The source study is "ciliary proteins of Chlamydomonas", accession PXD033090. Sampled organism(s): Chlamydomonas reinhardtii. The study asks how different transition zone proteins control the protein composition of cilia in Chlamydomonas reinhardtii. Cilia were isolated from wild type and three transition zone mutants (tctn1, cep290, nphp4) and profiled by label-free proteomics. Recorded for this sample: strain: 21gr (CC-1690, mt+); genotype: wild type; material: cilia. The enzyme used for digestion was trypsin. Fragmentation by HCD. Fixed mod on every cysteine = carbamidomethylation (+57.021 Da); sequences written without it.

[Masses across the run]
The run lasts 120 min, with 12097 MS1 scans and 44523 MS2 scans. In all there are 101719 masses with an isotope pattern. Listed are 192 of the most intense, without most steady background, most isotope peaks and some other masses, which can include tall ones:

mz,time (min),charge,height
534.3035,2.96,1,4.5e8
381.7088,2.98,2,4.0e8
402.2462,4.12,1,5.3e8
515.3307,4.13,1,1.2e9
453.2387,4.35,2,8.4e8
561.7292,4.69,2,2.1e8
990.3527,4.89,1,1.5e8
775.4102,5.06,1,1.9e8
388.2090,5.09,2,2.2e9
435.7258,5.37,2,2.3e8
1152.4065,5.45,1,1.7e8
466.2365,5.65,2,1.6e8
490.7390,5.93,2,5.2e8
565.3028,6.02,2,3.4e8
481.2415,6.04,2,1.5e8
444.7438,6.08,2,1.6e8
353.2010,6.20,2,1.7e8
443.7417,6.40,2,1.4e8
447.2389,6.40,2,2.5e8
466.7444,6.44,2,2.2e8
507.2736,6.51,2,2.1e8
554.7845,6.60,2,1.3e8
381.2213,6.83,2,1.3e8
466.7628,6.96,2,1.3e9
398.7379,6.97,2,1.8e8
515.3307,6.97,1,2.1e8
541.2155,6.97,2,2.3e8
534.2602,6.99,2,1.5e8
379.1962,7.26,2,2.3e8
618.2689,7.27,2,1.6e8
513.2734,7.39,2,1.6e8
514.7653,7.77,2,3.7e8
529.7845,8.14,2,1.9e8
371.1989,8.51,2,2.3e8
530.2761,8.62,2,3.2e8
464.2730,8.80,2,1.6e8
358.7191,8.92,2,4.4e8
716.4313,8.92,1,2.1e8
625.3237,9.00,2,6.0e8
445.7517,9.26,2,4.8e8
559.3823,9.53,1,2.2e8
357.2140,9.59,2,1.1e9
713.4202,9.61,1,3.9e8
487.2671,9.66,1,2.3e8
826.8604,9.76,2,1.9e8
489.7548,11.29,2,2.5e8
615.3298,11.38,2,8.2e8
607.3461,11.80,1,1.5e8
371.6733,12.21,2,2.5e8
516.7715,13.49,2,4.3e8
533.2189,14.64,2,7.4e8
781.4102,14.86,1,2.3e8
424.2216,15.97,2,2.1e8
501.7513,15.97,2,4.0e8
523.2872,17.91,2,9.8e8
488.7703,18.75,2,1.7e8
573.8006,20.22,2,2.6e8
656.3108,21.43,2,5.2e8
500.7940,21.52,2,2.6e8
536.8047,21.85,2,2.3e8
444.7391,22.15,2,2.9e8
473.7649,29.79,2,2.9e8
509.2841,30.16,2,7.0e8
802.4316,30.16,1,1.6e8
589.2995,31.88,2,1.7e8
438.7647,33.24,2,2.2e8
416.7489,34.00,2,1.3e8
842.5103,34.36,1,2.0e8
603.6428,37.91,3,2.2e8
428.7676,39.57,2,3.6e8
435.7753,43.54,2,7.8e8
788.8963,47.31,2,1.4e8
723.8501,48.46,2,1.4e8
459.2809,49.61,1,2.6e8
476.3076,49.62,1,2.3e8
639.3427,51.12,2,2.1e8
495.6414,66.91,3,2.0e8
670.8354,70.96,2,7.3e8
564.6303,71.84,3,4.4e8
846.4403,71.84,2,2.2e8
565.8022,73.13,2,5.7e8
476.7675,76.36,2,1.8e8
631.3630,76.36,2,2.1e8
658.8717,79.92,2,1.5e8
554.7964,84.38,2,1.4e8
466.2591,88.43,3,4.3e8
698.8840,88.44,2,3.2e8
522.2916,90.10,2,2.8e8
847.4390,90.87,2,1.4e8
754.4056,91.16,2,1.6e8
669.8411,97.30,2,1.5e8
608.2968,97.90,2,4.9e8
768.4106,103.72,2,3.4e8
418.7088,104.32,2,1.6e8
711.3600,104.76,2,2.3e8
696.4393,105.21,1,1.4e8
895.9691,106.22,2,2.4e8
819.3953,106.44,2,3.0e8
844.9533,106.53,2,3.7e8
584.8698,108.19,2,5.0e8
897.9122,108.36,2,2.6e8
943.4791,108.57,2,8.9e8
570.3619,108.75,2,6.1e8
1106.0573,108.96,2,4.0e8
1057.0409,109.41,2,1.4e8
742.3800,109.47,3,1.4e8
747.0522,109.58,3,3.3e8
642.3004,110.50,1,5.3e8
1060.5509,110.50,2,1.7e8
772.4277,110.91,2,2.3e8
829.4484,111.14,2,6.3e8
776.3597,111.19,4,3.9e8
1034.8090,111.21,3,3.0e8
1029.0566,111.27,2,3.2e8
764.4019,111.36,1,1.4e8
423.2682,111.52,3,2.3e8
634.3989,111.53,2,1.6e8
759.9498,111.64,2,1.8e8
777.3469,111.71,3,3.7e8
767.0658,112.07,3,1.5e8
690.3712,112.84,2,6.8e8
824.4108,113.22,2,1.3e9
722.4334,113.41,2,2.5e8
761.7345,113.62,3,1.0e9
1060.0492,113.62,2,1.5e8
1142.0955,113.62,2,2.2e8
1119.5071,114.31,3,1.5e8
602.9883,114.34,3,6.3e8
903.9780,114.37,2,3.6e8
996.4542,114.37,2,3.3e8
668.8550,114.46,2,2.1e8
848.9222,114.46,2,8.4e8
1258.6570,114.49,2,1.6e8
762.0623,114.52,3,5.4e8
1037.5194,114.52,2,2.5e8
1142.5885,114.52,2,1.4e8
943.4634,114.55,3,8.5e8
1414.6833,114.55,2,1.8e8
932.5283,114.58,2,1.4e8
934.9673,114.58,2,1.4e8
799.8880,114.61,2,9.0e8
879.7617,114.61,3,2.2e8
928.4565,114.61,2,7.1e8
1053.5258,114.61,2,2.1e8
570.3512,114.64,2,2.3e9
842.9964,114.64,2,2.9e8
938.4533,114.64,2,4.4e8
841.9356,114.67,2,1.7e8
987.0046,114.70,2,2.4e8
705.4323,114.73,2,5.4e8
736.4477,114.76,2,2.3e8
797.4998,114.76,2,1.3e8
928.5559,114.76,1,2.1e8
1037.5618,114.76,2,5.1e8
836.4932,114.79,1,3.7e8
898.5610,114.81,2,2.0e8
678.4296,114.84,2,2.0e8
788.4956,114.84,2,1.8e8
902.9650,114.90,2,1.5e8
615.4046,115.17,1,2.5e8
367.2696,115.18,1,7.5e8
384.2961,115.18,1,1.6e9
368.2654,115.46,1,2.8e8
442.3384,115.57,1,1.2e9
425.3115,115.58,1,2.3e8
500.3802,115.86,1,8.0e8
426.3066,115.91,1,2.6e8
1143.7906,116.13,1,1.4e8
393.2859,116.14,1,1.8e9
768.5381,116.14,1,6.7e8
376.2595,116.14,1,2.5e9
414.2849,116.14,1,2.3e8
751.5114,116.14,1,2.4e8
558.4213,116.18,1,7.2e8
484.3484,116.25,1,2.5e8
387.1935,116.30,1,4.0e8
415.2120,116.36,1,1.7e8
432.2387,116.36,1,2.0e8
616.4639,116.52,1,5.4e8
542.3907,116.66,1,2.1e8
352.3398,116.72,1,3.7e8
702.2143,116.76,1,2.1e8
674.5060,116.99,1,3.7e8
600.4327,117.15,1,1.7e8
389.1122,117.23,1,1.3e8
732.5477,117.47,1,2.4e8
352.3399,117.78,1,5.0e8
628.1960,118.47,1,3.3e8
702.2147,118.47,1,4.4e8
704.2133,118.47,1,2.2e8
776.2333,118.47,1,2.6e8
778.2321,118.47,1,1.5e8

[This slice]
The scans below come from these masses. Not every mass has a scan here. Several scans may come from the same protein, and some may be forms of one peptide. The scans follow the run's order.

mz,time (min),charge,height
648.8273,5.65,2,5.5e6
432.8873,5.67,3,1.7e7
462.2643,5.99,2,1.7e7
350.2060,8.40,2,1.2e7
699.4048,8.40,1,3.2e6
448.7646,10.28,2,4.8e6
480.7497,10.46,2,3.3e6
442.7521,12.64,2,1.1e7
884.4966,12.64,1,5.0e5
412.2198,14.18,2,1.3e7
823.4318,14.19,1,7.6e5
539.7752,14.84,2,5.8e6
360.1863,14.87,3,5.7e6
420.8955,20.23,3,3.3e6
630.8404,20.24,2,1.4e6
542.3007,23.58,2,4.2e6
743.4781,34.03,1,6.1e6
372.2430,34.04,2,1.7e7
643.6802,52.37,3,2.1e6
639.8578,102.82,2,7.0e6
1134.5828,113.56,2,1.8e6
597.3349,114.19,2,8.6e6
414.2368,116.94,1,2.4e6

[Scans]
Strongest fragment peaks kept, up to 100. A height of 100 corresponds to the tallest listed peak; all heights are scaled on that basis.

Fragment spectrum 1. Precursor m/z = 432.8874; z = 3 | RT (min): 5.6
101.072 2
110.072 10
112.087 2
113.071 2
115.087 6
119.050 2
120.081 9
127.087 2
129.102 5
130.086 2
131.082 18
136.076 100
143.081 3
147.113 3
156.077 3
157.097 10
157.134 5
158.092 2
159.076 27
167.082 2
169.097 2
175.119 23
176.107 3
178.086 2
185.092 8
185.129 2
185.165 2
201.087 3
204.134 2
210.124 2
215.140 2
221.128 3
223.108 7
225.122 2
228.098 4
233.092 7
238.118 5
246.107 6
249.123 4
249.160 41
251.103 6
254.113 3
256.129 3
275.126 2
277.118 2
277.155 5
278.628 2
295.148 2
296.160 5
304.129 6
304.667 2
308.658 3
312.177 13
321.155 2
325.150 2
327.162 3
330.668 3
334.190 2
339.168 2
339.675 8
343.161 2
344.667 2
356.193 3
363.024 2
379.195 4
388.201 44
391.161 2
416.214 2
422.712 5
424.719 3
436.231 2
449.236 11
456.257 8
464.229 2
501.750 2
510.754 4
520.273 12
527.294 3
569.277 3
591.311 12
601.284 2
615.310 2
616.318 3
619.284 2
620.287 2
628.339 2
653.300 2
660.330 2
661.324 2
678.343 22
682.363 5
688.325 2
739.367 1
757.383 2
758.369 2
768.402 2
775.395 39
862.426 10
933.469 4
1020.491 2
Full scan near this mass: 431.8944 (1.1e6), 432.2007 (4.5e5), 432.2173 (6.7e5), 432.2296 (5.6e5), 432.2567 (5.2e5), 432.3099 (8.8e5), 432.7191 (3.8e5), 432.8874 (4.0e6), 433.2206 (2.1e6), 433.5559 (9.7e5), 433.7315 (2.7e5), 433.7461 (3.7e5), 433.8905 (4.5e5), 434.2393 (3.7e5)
Candidate sequences:
* IYSASPSAAHHR | 99%
Ion assignments: y1 at 175.119 | y2 at 312.177 | y3 at 449.236 | y3 2+ at 225.122 | y4 at 520.273 | y5 at 591.311 | y5 2+ at 296.160 | y6 at 678.343 | y6 2+ at 339.675 | y7 at 775.395 | y7 2+ at 388.201 | y8 at 862.426 | y9 at 933.469 | y10 at 1020.491 | y10 2+ at 510.754 | b2 at 277.155 | y1-NH3 at 158.092 | y2-NH3 at 295.148 | y6-H2O at 660.330 | y6-H2O 2+ at 330.668 | y7-H2O at 757.383 | y7-NH3 at 758.369 | y7-H2O 2+ at 379.195 | y8-H2O 2+ at 422.712 | y10-H2O 2+ at 501.750 | b7-H2O at 688.325 | a2 at 249.160 | int(AA-CO) at 115.087 | int(SA-CO) at 131.082 | int(AA) at 143.081 | int(SP-CO) at 157.097 | int(SA) at 159.076 | int(SP-H2O) at 167.082 | int(SP) at 185.092 | int(YS-CO) at 223.108 | int(SAS-H2O) at 228.098 | int(YS-H2O) at 233.092 | int(ASP-H2O) at 238.118 | int(SAS) at 246.107 | int(YS) at 251.103 | int(ASP) at 256.129 | int(HH) at 275.126 | int(SASP) at 343.161 | int(PSAAHH) at 601.284 | imm H at 110.072 | imm R-NH3 at 112.087 | imm Y at 136.076

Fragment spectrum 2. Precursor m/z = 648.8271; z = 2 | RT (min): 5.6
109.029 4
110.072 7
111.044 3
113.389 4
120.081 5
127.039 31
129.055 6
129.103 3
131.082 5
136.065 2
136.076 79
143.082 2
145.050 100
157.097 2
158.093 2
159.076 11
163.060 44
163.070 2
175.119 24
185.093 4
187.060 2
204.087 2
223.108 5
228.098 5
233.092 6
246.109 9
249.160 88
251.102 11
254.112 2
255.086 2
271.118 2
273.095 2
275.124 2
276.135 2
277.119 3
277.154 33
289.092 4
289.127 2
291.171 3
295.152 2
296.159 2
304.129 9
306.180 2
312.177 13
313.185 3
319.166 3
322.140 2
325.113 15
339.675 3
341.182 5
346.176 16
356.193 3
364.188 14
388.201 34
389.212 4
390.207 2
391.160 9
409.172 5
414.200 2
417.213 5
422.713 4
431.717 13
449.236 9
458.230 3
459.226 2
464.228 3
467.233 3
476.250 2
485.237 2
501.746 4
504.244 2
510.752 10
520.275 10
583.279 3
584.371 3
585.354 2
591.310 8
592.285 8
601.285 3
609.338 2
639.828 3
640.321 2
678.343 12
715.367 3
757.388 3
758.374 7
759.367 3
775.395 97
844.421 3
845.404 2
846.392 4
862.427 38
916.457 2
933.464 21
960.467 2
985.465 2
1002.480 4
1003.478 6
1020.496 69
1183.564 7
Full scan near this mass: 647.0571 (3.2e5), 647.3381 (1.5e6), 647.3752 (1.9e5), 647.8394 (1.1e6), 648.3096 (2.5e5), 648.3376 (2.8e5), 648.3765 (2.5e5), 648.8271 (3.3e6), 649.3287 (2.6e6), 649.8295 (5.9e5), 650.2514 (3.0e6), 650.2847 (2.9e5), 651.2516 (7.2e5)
The same neutral mass as scan 1, in a different charge state and at about the same time. The peaks in common include that scan's y6, y6 2+, y7, y7 2+, y8, y9, y10 and y10 2+.
Candidate sequences:
* IYSASPSAAHHR | 99%
Ion assignments: y1 at 175.119 | y2 at 312.177 | y3 at 449.236 | y4 at 520.275 | y5 at 591.310 | y6 at 678.343 | y6 2+ at 339.675 | y7 at 775.395 | y7 2+ at 388.201 | y8 at 862.427 | y8 2+ at 431.717 | y9 at 933.464 | y9 2+ at 467.233 | y10 at 1020.496 | y10 2+ at 510.752 | y11 at 1183.564 | y11 2+ at 592.285 | b2 at 277.154 | b3 at 364.188 | b10 at 985.465 | y1-NH3 at 158.093 | y2-NH3 at 295.152 | y7-H2O at 757.388 | y7-NH3 at 758.374 | y8-H2O at 844.421 | y8-NH3 at 845.404 | y8-H2O 2+ at 422.713 | y9-H2O 2+ at 458.230 | y10-H2O at 1002.480 | y10-NH3 at 1003.478 | y10-H2O 2+ at 501.746 | y11-H2O 2+ at 583.279 | b3-H2O at 346.176 | b4-H2O at 417.213 | b5-H2O at 504.244 | b8-H2O at 759.367 | a2 at 249.160 | int(SA-CO) at 131.082 | int(AA) at 143.082 | int(SP-CO) at 157.097 | int(SA) at 159.076 | int(SP) at 185.093 | int(YS-CO) at 223.108 | int(SAS-H2O) at 228.098 | int(YS-H2O) at 233.092 | int(SAS) at 246.109 | int(YS) at 251.102 | int(HH) at 275.124 | int(YSA-H2O) at 304.129 | int(YSA) at 322.140 | int(YSAS) at 409.172 | int(PSAAH) at 464.228 | int(PSAAHH) at 601.285 | imm H at 110.072 | imm Y at 136.076

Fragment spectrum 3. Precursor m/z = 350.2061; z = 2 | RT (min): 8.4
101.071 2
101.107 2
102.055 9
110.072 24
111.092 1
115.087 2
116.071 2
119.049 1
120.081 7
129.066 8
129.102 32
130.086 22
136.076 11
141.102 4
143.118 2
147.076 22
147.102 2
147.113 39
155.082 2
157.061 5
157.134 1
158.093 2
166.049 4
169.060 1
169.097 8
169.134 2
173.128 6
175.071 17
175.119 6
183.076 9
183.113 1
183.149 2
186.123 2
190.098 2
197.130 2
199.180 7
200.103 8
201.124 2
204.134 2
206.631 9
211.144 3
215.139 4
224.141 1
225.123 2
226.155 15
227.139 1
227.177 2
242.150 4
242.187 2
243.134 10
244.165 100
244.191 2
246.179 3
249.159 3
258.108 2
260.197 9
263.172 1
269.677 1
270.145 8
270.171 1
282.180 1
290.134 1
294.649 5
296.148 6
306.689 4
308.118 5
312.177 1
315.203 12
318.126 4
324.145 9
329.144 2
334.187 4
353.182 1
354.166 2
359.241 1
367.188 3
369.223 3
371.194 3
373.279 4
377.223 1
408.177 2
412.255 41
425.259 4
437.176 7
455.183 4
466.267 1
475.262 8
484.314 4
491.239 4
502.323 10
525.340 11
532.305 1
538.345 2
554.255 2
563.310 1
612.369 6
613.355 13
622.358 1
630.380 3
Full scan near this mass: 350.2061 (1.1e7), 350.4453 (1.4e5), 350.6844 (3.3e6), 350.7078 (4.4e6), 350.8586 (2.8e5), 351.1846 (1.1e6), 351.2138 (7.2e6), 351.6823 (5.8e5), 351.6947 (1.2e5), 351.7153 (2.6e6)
Candidate sequences:
* SSLPAPK | 99%
Ion assignments: y1 at 147.113 | y2 at 244.165 | y3 at 315.203 | y4 at 412.255 | y4 2+ at 206.631 | y5 at 525.340 | y5 2+ at 263.172 | y6 at 612.369 | y6 2+ at 306.689 | b2 at 175.071 | y1-H2O at 129.102 | y1-NH3 at 130.086 | y2-H2O at 226.155 | y2-NH3 at 227.139 | b2-H2O at 157.061 | b3-H2O at 270.145 | a2 at 147.076 | int(PA-CO) at 141.102 | int(PA) at 169.097 | int(SL-CO) at 173.128 | int(SL-H2O) at 183.113 | int(LP-CO) at 183.149 | int(SL) at 201.124 | int(LP) at 211.144 | int(LPA) at 282.180 | imm K at 101.107

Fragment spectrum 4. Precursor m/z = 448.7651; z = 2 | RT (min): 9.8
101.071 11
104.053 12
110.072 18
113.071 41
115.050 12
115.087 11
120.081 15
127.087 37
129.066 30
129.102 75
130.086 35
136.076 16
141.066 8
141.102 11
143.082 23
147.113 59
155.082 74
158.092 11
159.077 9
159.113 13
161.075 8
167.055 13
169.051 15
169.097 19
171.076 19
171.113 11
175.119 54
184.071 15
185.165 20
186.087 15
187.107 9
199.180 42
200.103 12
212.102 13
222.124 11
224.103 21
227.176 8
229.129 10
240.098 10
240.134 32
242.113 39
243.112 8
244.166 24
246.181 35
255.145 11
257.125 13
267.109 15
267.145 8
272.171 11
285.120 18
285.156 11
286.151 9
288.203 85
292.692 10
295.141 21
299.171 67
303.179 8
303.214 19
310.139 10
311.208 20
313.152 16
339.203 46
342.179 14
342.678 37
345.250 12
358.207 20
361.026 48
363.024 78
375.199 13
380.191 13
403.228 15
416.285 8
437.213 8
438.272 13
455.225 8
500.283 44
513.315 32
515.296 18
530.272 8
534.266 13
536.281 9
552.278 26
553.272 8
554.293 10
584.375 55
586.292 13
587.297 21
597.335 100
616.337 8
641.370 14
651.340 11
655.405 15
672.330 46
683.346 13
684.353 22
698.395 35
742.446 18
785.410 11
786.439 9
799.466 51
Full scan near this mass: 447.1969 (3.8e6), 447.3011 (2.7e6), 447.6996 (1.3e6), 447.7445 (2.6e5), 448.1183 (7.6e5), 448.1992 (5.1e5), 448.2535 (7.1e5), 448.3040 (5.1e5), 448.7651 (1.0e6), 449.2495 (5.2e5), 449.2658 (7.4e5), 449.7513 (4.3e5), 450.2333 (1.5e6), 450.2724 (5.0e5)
Candidate sequences:
* PGSAPAAVVK | 99%
Ion assignments: y1 at 147.113 | y2 at 246.181 | y3 at 345.250 | y4 at 416.285 | y5 2+ at 244.166 | y6 at 584.375 | y6 2+ at 292.692 | y8 at 742.446 | y9 at 799.466 | b2 at 155.082 | b3 at 242.113 | b4 at 313.152 | b7 at 552.278 | b8 at 651.340 | y1-H2O at 129.102 | y1-NH3 at 130.086 | b3-H2O at 224.103 | b4-H2O at 295.141 | b7-H2O at 534.266 | a2 at 127.087 | a4 at 285.156 | int(APA) at 240.134 | int(PAAV) at 339.203 | int(PAAVV) at 438.272

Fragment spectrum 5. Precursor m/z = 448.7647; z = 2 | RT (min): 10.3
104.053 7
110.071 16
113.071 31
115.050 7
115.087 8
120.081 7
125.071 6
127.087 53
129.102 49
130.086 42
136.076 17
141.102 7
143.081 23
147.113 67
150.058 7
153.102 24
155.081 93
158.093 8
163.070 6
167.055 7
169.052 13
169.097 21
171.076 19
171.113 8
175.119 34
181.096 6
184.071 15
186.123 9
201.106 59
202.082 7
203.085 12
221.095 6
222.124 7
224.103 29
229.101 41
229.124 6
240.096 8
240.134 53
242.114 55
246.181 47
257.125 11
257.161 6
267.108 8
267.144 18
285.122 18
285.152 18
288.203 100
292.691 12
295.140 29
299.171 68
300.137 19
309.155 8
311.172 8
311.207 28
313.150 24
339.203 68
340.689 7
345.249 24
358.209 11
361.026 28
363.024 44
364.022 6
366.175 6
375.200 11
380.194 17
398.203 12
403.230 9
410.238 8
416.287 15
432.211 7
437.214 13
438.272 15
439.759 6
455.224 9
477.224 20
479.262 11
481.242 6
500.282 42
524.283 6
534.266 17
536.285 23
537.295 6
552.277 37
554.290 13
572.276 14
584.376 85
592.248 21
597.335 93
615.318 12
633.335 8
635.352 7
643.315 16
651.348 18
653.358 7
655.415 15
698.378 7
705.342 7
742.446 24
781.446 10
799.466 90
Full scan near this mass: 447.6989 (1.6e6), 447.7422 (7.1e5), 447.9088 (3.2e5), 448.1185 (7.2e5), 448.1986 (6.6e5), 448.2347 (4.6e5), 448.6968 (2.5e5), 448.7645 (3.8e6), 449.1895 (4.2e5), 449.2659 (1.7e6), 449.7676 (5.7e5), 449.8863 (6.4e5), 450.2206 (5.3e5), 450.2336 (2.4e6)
Same precursor as scan 4. Shared peaks include scan 4's y1, y2, y3, y4, y6, y6 2+, y8 and y9.
Candidate sequences:
* PGSAPAAVVK | 99%
Ion assignments: y1 at 147.113 | y2 at 246.181 | y3 at 345.249 | y4 at 416.287 | y6 at 584.376 | y6 2+ at 292.691 | y7 at 655.415 | y8 at 742.446 | y9 at 799.466 | b2 at 155.081 | b3 at 242.114 | b4 at 313.150 | b6 at 481.242 | b7 at 552.277 | b8 at 651.348 | y1-H2O at 129.102 | y1-NH3 at 130.086 | b3-H2O at 224.103 | b4-H2O at 295.140 | b7-H2O at 534.266 | b8-H2O at 633.335 | a2 at 127.087 | a7 at 524.283 | prec-H2O 2+ at 439.759 | int(APA) at 240.134 | int(APAA) at 311.172 | int(PAAV) at 339.203 | int(PAAVV) at 438.272

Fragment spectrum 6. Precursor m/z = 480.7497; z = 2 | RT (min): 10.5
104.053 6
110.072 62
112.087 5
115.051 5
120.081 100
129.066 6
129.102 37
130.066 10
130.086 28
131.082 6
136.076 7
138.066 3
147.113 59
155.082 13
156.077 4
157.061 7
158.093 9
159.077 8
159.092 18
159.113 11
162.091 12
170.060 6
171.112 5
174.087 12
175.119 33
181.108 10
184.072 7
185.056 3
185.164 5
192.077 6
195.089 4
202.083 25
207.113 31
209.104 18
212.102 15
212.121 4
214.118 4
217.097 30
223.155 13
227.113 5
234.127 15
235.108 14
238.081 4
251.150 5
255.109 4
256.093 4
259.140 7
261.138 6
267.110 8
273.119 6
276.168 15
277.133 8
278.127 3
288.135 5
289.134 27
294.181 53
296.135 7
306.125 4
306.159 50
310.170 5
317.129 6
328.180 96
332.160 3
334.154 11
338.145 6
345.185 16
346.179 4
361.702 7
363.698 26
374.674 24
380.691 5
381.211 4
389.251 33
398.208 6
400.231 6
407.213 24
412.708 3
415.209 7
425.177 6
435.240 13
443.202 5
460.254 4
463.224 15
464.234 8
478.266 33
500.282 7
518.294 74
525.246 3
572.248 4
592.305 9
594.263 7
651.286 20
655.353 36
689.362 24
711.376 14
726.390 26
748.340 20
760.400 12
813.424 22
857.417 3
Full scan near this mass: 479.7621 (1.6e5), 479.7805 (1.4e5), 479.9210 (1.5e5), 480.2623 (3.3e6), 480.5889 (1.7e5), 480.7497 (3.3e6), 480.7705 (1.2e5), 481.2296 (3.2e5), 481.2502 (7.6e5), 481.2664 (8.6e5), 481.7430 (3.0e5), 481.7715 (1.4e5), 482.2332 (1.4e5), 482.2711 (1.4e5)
Candidate sequences:
* FSAHEITR | 99%
Ion assignments: y1 at 175.119 | y2 at 276.168 | y3 at 389.251 | y4 at 518.294 | y5 at 655.353 | y5 2+ at 328.180 | y6 at 726.390 | y6 2+ at 363.698 | y7 at 813.424 | y7 2+ at 407.213 | b2 at 235.108 | b4 at 443.202 | b5 at 572.248 | y1-NH3 at 158.093 | y2-NH3 at 259.140 | y4-H2O at 500.282 | y7-H2O 2+ at 398.208 | b2-H2O at 217.097 | b3-H2O at 288.135 | a2 at 207.113 | a4 at 415.209 | int(SA-CO) at 131.082 | int(SA) at 159.077 | int(AH-CO) at 181.108 | int(AH) at 209.104 | int(HE) at 267.110 | int(SAH-H2O) at 278.127 | int(SAH) at 296.135 | int(AHE) at 338.145 | int(SAHE) at 425.177 | imm H at 110.072 | imm R-NH3 at 112.087 | imm F at 120.081

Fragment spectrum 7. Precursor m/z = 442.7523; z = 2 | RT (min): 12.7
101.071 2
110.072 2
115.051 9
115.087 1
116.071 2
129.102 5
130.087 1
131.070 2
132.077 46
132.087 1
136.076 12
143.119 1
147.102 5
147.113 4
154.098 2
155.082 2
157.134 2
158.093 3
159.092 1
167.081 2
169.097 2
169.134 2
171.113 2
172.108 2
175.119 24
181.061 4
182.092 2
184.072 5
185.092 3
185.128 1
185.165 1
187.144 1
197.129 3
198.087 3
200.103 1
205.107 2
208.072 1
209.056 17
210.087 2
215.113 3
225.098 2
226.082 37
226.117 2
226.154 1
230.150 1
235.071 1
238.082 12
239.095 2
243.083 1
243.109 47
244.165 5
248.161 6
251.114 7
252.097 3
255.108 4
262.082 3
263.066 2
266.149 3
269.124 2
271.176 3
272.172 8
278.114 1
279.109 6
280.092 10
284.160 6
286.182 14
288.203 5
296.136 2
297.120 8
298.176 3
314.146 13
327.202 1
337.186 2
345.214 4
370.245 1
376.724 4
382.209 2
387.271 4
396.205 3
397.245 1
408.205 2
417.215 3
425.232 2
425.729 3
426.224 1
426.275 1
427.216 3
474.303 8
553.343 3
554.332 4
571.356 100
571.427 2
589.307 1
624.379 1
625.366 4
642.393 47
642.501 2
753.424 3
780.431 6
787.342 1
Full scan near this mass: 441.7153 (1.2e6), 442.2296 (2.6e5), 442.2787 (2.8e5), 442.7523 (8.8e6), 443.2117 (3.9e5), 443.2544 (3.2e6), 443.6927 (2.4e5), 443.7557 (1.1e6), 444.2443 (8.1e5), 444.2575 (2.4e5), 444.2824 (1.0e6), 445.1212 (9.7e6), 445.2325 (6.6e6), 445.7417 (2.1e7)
Candidate sequences:
* NQAPSVLR | 99%
Ion assignments: y1 at 175.119 | y2 at 288.203 | y3 at 387.271 | y4 at 474.303 | y5 at 571.356 | y5 2+ at 286.182 | y6 at 642.393 | b2 at 243.109 | b3 at 314.146 | y1-NH3 at 158.093 | y2-NH3 at 271.176 | y3-NH3 at 370.245 | y5-H2O at 553.343 | y5-NH3 at 554.332 | y6-H2O at 624.379 | y6-NH3 at 625.366 | y7-NH3 at 753.424 | y7-H2O 2+ at 376.724 | b2-H2O at 225.098 | b2-NH3 at 226.082 | b3-H2O at 296.136 | b3-NH3 at 297.120 | a2 at 215.113 | int(PS-H2O) at 167.081 | int(AP) at 169.097 | int(QA-CO) at 172.108 | int(PS) at 185.092 | int(QA) at 200.103 | int(PSV-H2O) at 266.149 | int(PSV) at 284.160 | int(PSVL) at 397.245 | imm Q at 101.071

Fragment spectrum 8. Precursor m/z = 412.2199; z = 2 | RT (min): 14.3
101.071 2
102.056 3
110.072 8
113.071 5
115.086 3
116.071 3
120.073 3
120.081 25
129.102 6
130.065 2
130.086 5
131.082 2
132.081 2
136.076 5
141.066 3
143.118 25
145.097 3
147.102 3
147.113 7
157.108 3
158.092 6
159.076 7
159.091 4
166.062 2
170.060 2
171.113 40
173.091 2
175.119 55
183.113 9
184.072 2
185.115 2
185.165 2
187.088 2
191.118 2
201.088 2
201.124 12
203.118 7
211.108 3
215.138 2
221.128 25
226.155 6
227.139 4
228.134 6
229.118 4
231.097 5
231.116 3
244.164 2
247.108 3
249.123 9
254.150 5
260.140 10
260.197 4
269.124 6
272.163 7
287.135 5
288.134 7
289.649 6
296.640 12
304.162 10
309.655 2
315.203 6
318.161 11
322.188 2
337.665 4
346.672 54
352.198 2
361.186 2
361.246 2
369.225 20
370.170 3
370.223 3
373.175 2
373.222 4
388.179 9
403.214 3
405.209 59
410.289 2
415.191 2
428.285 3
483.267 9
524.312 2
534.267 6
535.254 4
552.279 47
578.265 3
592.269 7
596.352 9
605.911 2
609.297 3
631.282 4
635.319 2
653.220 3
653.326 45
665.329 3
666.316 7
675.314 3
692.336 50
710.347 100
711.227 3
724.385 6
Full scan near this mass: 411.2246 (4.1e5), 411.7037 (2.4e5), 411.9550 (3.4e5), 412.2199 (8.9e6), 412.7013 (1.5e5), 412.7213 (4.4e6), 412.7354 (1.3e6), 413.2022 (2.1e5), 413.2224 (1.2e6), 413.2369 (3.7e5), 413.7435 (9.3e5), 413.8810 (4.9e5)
Candidate sequences:
* LGTFTER | 99%
Ion assignments: y1 at 175.119 | y2 at 304.162 | y3 at 405.209 | y4 at 552.279 | y5 at 653.326 | y6 at 710.347 | b2 at 171.113 | b3 at 272.163 | y1-H2O at 157.108 | y1-NH3 at 158.092 | y2-NH3 at 287.135 | y3-NH3 at 388.179 | y4-H2O at 534.267 | y4-NH3 at 535.254 | y5-H2O at 635.319 | y5-H2O 2+ at 318.161 | y6-H2O at 692.336 | y6-H2O 2+ at 346.672 | b3-H2O at 254.150 | a2 at 143.118 | a3 at 244.164 | prec-H2O 2+ at 403.214 | int(GT-CO) at 131.082 | int(GT-H2O) at 141.066 | int(GT) at 159.076 | int(TF-CO) at 221.128 | int(TE) at 231.097 | int(TF) at 249.123 | imm E at 102.056 | imm F at 120.081

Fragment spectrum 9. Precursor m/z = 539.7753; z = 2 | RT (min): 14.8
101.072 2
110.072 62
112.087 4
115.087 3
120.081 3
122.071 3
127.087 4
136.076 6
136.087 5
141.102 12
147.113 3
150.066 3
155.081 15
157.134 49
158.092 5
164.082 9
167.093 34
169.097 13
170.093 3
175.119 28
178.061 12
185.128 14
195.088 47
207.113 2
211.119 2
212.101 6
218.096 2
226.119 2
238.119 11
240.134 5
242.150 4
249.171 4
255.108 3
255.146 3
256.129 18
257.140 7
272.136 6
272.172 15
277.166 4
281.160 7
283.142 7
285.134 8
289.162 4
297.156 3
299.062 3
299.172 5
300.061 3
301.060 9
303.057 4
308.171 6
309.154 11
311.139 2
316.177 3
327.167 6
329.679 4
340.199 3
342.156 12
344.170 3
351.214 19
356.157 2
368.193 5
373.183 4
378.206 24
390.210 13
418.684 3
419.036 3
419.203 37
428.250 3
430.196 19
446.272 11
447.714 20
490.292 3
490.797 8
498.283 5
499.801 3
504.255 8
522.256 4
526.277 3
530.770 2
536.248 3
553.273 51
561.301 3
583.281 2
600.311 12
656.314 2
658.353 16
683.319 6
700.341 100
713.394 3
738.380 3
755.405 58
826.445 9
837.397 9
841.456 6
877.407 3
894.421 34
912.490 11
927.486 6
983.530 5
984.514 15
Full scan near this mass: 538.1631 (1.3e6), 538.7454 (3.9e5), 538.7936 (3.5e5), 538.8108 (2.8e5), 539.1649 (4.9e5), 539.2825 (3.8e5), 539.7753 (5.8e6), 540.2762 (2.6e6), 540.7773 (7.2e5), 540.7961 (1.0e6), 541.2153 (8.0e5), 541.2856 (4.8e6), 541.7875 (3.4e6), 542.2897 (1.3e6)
Candidate sequences:
* ALGHFYTNR | 99%
Ion assignments: y1 at 175.119 | y2 at 289.162 | y3 at 390.210 | y4 at 553.273 | y5 at 700.341 | y6 at 837.397 | y6 2+ at 419.203 | y7 at 894.421 | y7 2+ at 447.714 | y8 2+ at 504.255 | b2 at 185.128 | b3 at 242.150 | b5 at 526.277 | y1-NH3 at 158.092 | y2-NH3 at 272.136 | y3-NH3 at 373.183 | y4-NH3 at 536.248 | y5-NH3 at 683.319 | a2 at 157.134 | a5 at 498.283 | prec-H2O 2+ at 530.770 | int(GH-CO) at 167.093 | int(GH) at 195.088 | int(HF-CO) at 257.140 | int(FY-CO) at 283.142 | int(HF) at 285.134 | int(LGH) at 308.171 | int(FY) at 311.139 | int(GHF) at 342.156 | imm H at 110.072 | imm R-NH3 at 112.087 | imm F at 120.081 | imm Y at 136.076

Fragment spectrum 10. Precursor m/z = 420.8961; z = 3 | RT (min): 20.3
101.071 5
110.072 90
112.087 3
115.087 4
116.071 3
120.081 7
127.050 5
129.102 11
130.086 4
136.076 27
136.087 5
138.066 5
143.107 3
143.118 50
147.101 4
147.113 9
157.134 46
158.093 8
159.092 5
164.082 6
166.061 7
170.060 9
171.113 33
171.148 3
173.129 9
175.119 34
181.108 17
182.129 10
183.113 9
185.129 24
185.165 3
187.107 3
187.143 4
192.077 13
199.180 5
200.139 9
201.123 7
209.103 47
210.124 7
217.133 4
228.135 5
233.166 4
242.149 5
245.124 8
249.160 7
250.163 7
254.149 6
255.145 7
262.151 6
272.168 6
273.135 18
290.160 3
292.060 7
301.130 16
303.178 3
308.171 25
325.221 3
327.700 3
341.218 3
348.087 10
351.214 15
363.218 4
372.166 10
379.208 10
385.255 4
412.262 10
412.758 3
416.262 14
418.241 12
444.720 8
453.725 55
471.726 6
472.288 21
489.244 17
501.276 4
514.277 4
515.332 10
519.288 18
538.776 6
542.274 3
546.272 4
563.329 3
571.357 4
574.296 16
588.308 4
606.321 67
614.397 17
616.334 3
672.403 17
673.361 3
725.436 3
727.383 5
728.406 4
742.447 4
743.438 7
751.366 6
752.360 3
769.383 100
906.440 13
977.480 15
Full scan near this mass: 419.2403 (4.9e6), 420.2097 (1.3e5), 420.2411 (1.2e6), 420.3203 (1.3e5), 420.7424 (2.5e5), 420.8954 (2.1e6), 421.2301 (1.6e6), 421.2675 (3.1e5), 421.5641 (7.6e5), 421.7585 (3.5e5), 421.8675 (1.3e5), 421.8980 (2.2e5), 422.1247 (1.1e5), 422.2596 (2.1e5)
Candidate sequences:
* IAVAHYSTGVSR | 99%
Ion assignments: y1 at 175.119 | y2 at 262.151 | y4 at 418.241 | y5 at 519.288 | y6 at 606.321 | y7 at 769.383 | y8 at 906.440 | y8 2+ at 453.725 | y9 at 977.480 | y9 2+ at 489.244 | y10 2+ at 538.776 | y11 2+ at 574.296 | b2 at 185.129 | y1-NH3 at 158.093 | y2-NH3 at 245.124 | y5-H2O at 501.276 | y6-H2O at 588.308 | y7-H2O at 751.366 | y7-NH3 at 752.360 | y8-H2O 2+ at 444.720 | a2 at 157.134 | int(AV-CO) at 143.118 | int(AV) at 171.113 | int(AH-CO) at 181.108 | int(VS) at 187.107 | int(AH) at 209.103 | int(AVA) at 242.149 | int(HY-CO) at 273.135 | int(HY) at 301.130 | int(VAH) at 308.171 | int(AHY) at 372.166 | int(AVAH) at 379.208 | imm H at 110.072 | imm R-NH3 at 112.087 | imm Y at 136.076

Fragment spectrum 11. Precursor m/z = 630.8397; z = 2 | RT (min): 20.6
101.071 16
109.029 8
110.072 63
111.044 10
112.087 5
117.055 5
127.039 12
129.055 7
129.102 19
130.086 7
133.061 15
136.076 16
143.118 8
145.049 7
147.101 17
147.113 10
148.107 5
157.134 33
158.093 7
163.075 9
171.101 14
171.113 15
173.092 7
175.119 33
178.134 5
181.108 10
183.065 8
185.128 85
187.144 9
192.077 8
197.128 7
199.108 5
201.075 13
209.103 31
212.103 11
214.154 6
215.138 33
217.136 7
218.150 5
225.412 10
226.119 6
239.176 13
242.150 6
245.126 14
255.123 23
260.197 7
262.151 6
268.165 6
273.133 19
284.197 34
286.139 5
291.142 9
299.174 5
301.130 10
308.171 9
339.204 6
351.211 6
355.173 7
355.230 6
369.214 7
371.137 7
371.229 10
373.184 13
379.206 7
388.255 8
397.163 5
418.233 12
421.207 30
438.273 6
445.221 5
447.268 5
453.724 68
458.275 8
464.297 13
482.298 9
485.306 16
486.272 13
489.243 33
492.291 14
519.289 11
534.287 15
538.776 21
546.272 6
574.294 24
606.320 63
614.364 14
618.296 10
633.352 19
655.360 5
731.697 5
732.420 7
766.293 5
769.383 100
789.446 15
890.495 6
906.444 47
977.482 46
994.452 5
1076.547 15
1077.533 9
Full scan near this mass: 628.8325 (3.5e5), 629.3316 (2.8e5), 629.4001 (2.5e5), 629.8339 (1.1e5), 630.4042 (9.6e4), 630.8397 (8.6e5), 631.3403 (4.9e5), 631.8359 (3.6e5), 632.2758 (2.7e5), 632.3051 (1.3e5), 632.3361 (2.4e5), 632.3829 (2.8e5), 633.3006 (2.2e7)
The same neutral mass as scan 10, in a different charge state and at about the same time. Recurring here: that scan's y6, y7, y8, y8 2+, y9, y9 2+, y10 2+ and y11 2+.
Candidate sequences:
* IAVAHYSTGVSR | 99%
Ion assignments: y1 at 175.119 | y2 at 262.151 | y5 at 519.289 | y6 at 606.320 | y7 at 769.383 | y8 at 906.444 | y8 2+ at 453.724 | y9 at 977.482 | y9 2+ at 489.243 | y10 at 1076.547 | y10 2+ at 538.776 | y11 2+ at 574.294 | b2 at 185.128 | b3 at 284.197 | b4 at 355.230 | b5 at 492.291 | b6 at 655.360 | y1-NH3 at 158.093 | y2-NH3 at 245.126 | a2 at 157.134 | a5 at 464.297 | int(AV-CO) at 143.118 | int(AV) at 171.113 | int(AH-CO) at 181.108 | int(AH) at 209.103 | int(AVA) at 242.150 | int(HY-CO) at 273.133 | int(HY) at 301.130 | int(VAH) at 308.171 | int(AVAH) at 379.206 | imm H at 110.072 | imm R-NH3 at 112.087 | imm Y at 136.076

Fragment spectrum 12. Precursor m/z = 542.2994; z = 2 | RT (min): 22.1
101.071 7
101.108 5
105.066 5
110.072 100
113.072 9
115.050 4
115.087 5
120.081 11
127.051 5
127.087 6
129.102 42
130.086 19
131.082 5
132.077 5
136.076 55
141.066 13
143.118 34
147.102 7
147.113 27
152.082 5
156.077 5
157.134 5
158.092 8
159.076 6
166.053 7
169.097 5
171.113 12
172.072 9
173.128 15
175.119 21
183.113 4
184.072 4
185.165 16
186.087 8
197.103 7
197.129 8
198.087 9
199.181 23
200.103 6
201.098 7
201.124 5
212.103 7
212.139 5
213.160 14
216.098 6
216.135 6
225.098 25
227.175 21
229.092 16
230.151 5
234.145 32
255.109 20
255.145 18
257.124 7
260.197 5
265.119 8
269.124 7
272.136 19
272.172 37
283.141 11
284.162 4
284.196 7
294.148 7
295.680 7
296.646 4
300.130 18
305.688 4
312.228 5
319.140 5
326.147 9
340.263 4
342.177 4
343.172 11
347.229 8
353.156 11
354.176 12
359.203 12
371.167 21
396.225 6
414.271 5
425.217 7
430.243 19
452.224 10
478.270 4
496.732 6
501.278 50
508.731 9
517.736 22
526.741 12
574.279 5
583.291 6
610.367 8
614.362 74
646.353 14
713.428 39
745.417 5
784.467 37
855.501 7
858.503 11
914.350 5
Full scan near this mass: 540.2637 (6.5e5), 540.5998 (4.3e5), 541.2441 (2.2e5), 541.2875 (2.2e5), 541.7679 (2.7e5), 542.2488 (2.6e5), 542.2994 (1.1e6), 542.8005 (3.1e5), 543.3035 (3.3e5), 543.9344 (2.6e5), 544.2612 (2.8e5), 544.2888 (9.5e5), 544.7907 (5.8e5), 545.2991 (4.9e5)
Candidate sequences:
* GGGGAAVLAASPR | 99%
Ion assignments: y1 at 175.119 | y2 at 272.172 | y3 at 359.203 | y4 at 430.243 | y5 at 501.278 | y6 at 614.362 | y7 at 713.428 | y8 at 784.467 | y9 at 855.501 | b2 at 115.050 | b3 at 172.072 | b4 at 229.092 | b5 at 300.130 | b6 at 371.167 | y1-NH3 at 158.092 | y2-NH3 at 255.145 | y3-NH3 at 342.177 | b6-H2O at 353.156 | b7-H2O at 452.224 | a4 at 201.098 | a5 at 272.136 | a6 at 343.172 | int(GGA) at 186.087 | int(GAA) at 200.103 | int(GGAA) at 257.124 | int(AVL) at 284.196

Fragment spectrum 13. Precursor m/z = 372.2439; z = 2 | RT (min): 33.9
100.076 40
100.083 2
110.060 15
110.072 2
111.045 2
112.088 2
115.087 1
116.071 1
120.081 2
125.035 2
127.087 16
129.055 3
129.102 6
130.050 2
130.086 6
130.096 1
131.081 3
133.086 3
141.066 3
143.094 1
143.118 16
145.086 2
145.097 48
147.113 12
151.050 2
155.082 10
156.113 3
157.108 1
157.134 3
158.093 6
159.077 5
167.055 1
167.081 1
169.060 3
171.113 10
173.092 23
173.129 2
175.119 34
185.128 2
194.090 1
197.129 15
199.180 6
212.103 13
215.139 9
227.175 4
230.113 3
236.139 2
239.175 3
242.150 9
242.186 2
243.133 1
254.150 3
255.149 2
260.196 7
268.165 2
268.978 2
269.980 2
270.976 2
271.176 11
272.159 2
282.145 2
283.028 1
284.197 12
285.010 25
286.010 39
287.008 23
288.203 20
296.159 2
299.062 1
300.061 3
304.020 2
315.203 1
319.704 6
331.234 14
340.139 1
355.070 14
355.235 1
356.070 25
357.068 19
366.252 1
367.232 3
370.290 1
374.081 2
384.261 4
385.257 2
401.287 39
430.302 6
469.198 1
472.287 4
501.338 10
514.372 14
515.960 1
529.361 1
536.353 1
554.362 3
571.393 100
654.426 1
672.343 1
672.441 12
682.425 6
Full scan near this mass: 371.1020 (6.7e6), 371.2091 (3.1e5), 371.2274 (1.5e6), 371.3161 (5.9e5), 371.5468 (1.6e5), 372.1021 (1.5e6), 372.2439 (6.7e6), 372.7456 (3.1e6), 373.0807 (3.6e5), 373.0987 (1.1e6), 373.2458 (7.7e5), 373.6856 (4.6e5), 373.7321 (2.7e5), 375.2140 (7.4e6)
Candidate sequences:
* ATGLLLR | 99%
Ion assignments: y1 at 175.119 | y2 at 288.203 | y3 at 401.287 | y4 at 514.372 | y5 at 571.393 | y6 at 672.441 | b2 at 173.092 | b3 at 230.113 | y1-H2O at 157.108 | y1-NH3 at 158.093 | y2-NH3 at 271.176 | y3-NH3 at 384.261 | y5-NH3 at 554.362 | y6-H2O at 654.426 | b2-H2O at 155.082 | b3-H2O at 212.103 | a2 at 145.097 | int(TG-CO) at 131.081 | int(TG-H2O) at 141.066 | int(GL-CO) at 143.118 | int(TG) at 159.077 | int(GL) at 171.113 | int(LL-CO) at 199.180 | int(LL) at 227.175 | int(TGL-H2O) at 254.150 | int(TGL) at 272.159 | int(GLL) at 284.197 | imm R-NH3 at 112.088

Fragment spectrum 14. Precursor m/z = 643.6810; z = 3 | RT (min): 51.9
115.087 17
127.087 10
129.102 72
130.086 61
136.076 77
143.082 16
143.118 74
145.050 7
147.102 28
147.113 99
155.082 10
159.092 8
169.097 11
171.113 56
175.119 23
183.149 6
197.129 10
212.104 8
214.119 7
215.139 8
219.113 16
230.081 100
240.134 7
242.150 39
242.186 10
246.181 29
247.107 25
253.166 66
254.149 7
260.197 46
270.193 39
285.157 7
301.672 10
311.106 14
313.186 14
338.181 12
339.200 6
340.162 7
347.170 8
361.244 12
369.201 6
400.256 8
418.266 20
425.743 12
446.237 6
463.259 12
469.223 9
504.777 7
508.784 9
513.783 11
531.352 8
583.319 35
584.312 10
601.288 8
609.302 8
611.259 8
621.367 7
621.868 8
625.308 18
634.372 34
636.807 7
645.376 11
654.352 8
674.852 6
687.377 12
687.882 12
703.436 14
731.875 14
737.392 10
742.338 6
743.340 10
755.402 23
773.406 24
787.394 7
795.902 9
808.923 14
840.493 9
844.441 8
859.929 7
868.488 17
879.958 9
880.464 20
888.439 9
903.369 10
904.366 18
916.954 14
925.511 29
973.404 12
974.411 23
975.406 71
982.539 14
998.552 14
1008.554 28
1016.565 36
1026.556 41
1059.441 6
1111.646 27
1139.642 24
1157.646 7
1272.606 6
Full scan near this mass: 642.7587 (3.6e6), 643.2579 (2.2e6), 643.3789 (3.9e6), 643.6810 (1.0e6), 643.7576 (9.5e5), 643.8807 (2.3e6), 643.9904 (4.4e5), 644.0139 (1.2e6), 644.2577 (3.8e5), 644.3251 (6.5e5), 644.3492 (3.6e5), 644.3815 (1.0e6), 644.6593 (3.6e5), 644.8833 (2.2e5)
Candidate sequences:
* AVAAAGDYTGRPGSAPAAVVK | 90%
Ion assignments: y1 at 147.113 | y2 at 246.181 | y14 2+ at 687.377 | y16 2+ at 773.406 | y17 2+ at 808.923 | y18 2+ at 844.441 | y19 2+ at 879.958 | b2 at 171.113 | b3 at 242.150 | b4 at 313.186 | y1-H2O at 129.102 | y1-NH3 at 130.086 | a2 at 143.118 | int(AAA) at 214.119 | int(APA) at 240.134 | int(PAAV) at 339.200 | imm Y at 136.076 | y14 2+ isotope at 687.882
Looks chimeric with: LRPTDATLGTLK, charge 2, m/z 643.38; its peaks: y2 at 260.197 | b2 at 270.193 | y3 at 361.244 | y4 at 418.266 | y5 at 531.352 | b5 at 583.319 | b6 at 654.352 | y7 at 703.436 | b7 at 755.402 | b8 at 868.488 | b9 at 925.511 | y10 at 1016.565 | b10 at 1026.556 | b11 at 1139.642

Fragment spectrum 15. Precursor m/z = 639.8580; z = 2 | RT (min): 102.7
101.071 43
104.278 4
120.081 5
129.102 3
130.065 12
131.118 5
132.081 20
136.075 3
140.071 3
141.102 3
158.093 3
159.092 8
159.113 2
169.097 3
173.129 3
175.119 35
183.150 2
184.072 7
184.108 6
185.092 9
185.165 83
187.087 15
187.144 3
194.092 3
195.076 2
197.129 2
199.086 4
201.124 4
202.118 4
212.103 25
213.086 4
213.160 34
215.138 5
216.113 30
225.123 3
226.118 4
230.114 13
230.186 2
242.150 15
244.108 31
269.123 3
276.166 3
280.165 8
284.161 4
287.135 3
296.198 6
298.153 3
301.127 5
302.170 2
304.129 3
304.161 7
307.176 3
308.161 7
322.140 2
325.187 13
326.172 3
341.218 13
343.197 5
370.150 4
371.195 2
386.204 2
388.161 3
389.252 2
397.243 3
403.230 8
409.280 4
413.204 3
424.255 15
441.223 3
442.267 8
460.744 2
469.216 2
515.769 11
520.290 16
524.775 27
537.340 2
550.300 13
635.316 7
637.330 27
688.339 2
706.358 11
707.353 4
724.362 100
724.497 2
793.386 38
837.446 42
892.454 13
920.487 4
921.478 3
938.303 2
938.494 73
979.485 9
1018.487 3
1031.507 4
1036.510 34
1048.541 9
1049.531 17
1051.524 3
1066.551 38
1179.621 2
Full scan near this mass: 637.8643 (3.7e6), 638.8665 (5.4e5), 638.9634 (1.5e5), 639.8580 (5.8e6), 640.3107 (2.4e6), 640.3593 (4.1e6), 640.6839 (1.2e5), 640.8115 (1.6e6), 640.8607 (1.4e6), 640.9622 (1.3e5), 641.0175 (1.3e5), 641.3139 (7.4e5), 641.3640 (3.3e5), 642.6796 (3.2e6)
Candidate sequences:
* VLQTISSFVER | 99%
Ion assignments: y1 at 175.119 | y2 at 304.161 | y3 at 403.230 | y4 at 550.300 | y5 at 637.330 | y6 at 724.362 | y7 at 837.446 | y8 at 938.494 | y9 at 1066.551 | b2 at 213.160 | b3 at 341.218 | b4 at 442.267 | y1-NH3 at 158.093 | y2-NH3 at 287.135 | y3-NH3 at 386.204 | y6-H2O at 706.358 | y8-H2O at 920.487 | y8-H2O 2+ at 460.744 | y9-H2O at 1048.541 | y9-NH3 at 1049.531 | y9-H2O 2+ at 524.775 | b4-H2O at 424.255 | b5-H2O at 537.340 | a2 at 185.165 | int(IS-CO) at 173.129 | int(TI-CO) at 187.144 | int(TI-H2O) at 197.129 | int(IS) at 201.124 | int(QT-CO) at 202.118 | int(QT-H2O) at 212.103 | int(TI) at 215.138 | int(QT) at 230.114 | int(LQ) at 242.150 | int(TIS-H2O) at 284.161 | int(TIS) at 302.170 | int(SSF-H2O) at 304.129 | int(SSF) at 322.140 | int(LQT-H2O) at 325.187 | int(LQT) at 343.197 | imm Q at 101.071 | imm F at 120.081

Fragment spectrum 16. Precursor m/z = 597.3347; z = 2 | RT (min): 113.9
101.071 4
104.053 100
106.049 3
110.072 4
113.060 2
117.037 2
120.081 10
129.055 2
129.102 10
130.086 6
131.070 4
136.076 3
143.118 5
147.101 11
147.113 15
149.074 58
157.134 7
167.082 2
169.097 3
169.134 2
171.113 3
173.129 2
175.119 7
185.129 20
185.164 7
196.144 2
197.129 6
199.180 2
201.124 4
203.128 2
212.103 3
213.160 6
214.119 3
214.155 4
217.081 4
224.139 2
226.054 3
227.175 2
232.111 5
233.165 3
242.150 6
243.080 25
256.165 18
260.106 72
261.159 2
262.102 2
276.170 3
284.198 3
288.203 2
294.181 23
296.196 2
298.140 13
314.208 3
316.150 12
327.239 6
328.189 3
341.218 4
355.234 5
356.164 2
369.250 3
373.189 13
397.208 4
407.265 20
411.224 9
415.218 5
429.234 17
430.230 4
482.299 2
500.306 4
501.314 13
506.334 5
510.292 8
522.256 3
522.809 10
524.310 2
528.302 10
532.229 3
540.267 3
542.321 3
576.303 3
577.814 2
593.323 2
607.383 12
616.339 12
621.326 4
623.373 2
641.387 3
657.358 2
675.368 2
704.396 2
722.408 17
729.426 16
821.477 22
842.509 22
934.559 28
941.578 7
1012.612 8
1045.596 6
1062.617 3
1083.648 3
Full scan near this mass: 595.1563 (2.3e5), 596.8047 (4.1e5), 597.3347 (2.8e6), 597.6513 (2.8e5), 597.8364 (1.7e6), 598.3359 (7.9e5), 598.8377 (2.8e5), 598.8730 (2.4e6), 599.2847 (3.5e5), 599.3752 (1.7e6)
Candidate sequences:
* MQLVDTVLFK | 99%
Ion assignments: y1 at 147.113 | y2 at 294.181 | y3 at 407.265 | y4 at 506.334 | y5 at 607.383 | y6 at 722.408 | y7 at 821.477 | y8 at 934.559 | y9 at 1062.617 | b2 at 260.106 | b3 at 373.189 | y1-H2O at 129.102 | y1-NH3 at 130.086 | y2-H2O at 276.170 | y6-H2O at 704.396 | y9-NH3 at 1045.596 | y9-H2O 2+ at 522.809 | b2-NH3 at 243.080 | b3-NH3 at 356.164 | a2 at 232.111 | int(TV-CO) at 173.129 | int(LV-CO) at 185.164 | int(TV) at 201.124 | int(LV) at 213.160 | int(QL-CO) at 214.155 | int(DT) at 217.081 | int(LF-CO) at 233.165 | int(QL) at 242.150 | int(LF) at 261.159 | int(TVL-H2O) at 296.196 | int(VDT-H2O) at 298.140 | int(TVL) at 314.208 | int(VDT) at 316.150 | int(LVD) at 328.189 | int(QLV) at 341.218 | int(VDTV) at 415.218 | int(LVDT) at 429.234 | imm Q at 101.071 | imm M at 104.053 | imm F at 120.081

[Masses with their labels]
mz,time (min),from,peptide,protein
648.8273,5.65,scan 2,IYSASPSAAHHR,Flagellar associated protein (A0A2K3DS96)
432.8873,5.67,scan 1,IYSASPSAAHHR,Flagellar associated protein (A0A2K3DS96)
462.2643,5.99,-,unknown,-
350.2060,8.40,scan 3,SSLPAPK,Flagellar associated protein (A0A2K3DS96)
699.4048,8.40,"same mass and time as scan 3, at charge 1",SSLPAPK,Flagellar associated protein (A0A2K3DS96)
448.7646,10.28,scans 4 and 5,PGSAPAAVVK,Flagellar associated protein (A0A2K3DS96)
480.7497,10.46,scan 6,FSAHEITR,Flagellar associated protein (A0A2K3DS96)
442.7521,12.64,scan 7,NQAPSVLR,Flagellar associated protein (A0A2K3DS96)
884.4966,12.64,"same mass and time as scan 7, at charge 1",NQAPSVLR,Flagellar associated protein (A0A2K3DS96)
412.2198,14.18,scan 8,LGTFTER,Flagellar associated protein (A0A2K3DS96)
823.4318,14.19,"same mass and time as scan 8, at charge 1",LGTFTER,Flagellar associated protein (A0A2K3DS96)
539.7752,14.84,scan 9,ALGHFYTNR,Flagellar associated protein (A0A2K3DS96)
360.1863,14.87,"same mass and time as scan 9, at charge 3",ALGHFYTNR,Flagellar associated protein (A0A2K3DS96)
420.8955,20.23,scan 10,IAVAHYSTGVSR,Flagellar associated protein (A0A2K3DS96)
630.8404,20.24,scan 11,IAVAHYSTGVSR,Flagellar associated protein (A0A2K3DS96)
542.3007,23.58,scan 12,GGGGAAVLAASPR,Flagellar associated protein (A0A2K3DS96)
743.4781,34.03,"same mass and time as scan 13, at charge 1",ATGLLLR,Flagellar associated protein (A0A2K3DS96)
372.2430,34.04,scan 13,ATGLLLR,Flagellar associated protein (A0A2K3DS96)
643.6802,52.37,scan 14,AVAAAGDYTGRPGSAPAAVVK,Flagellar associated protein (A0A2K3DS96)
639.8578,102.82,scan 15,VLQTISSFVER,Flagellar associated protein (A0A2K3DS96)
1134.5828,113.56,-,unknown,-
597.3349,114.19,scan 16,MQLVDTVLFK,Flagellar associated protein (A0A2K3DS96)
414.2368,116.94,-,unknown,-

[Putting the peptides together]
- Scans 1, 2, 3, 4, 5, 6, 7, 8, 9, 10, 11, 12, 13, 14, 15 and 16: 13 peptides of Flagellar associated protein (CHLRE_05g245701v5, A0A2K3DS96). These scans cover residues 24-33, 37-45, 52-59, 82-93, 321-327, 336-346, 394-400, 421-428, 440-446, 511-523 and 539-571 of its 1326 residues.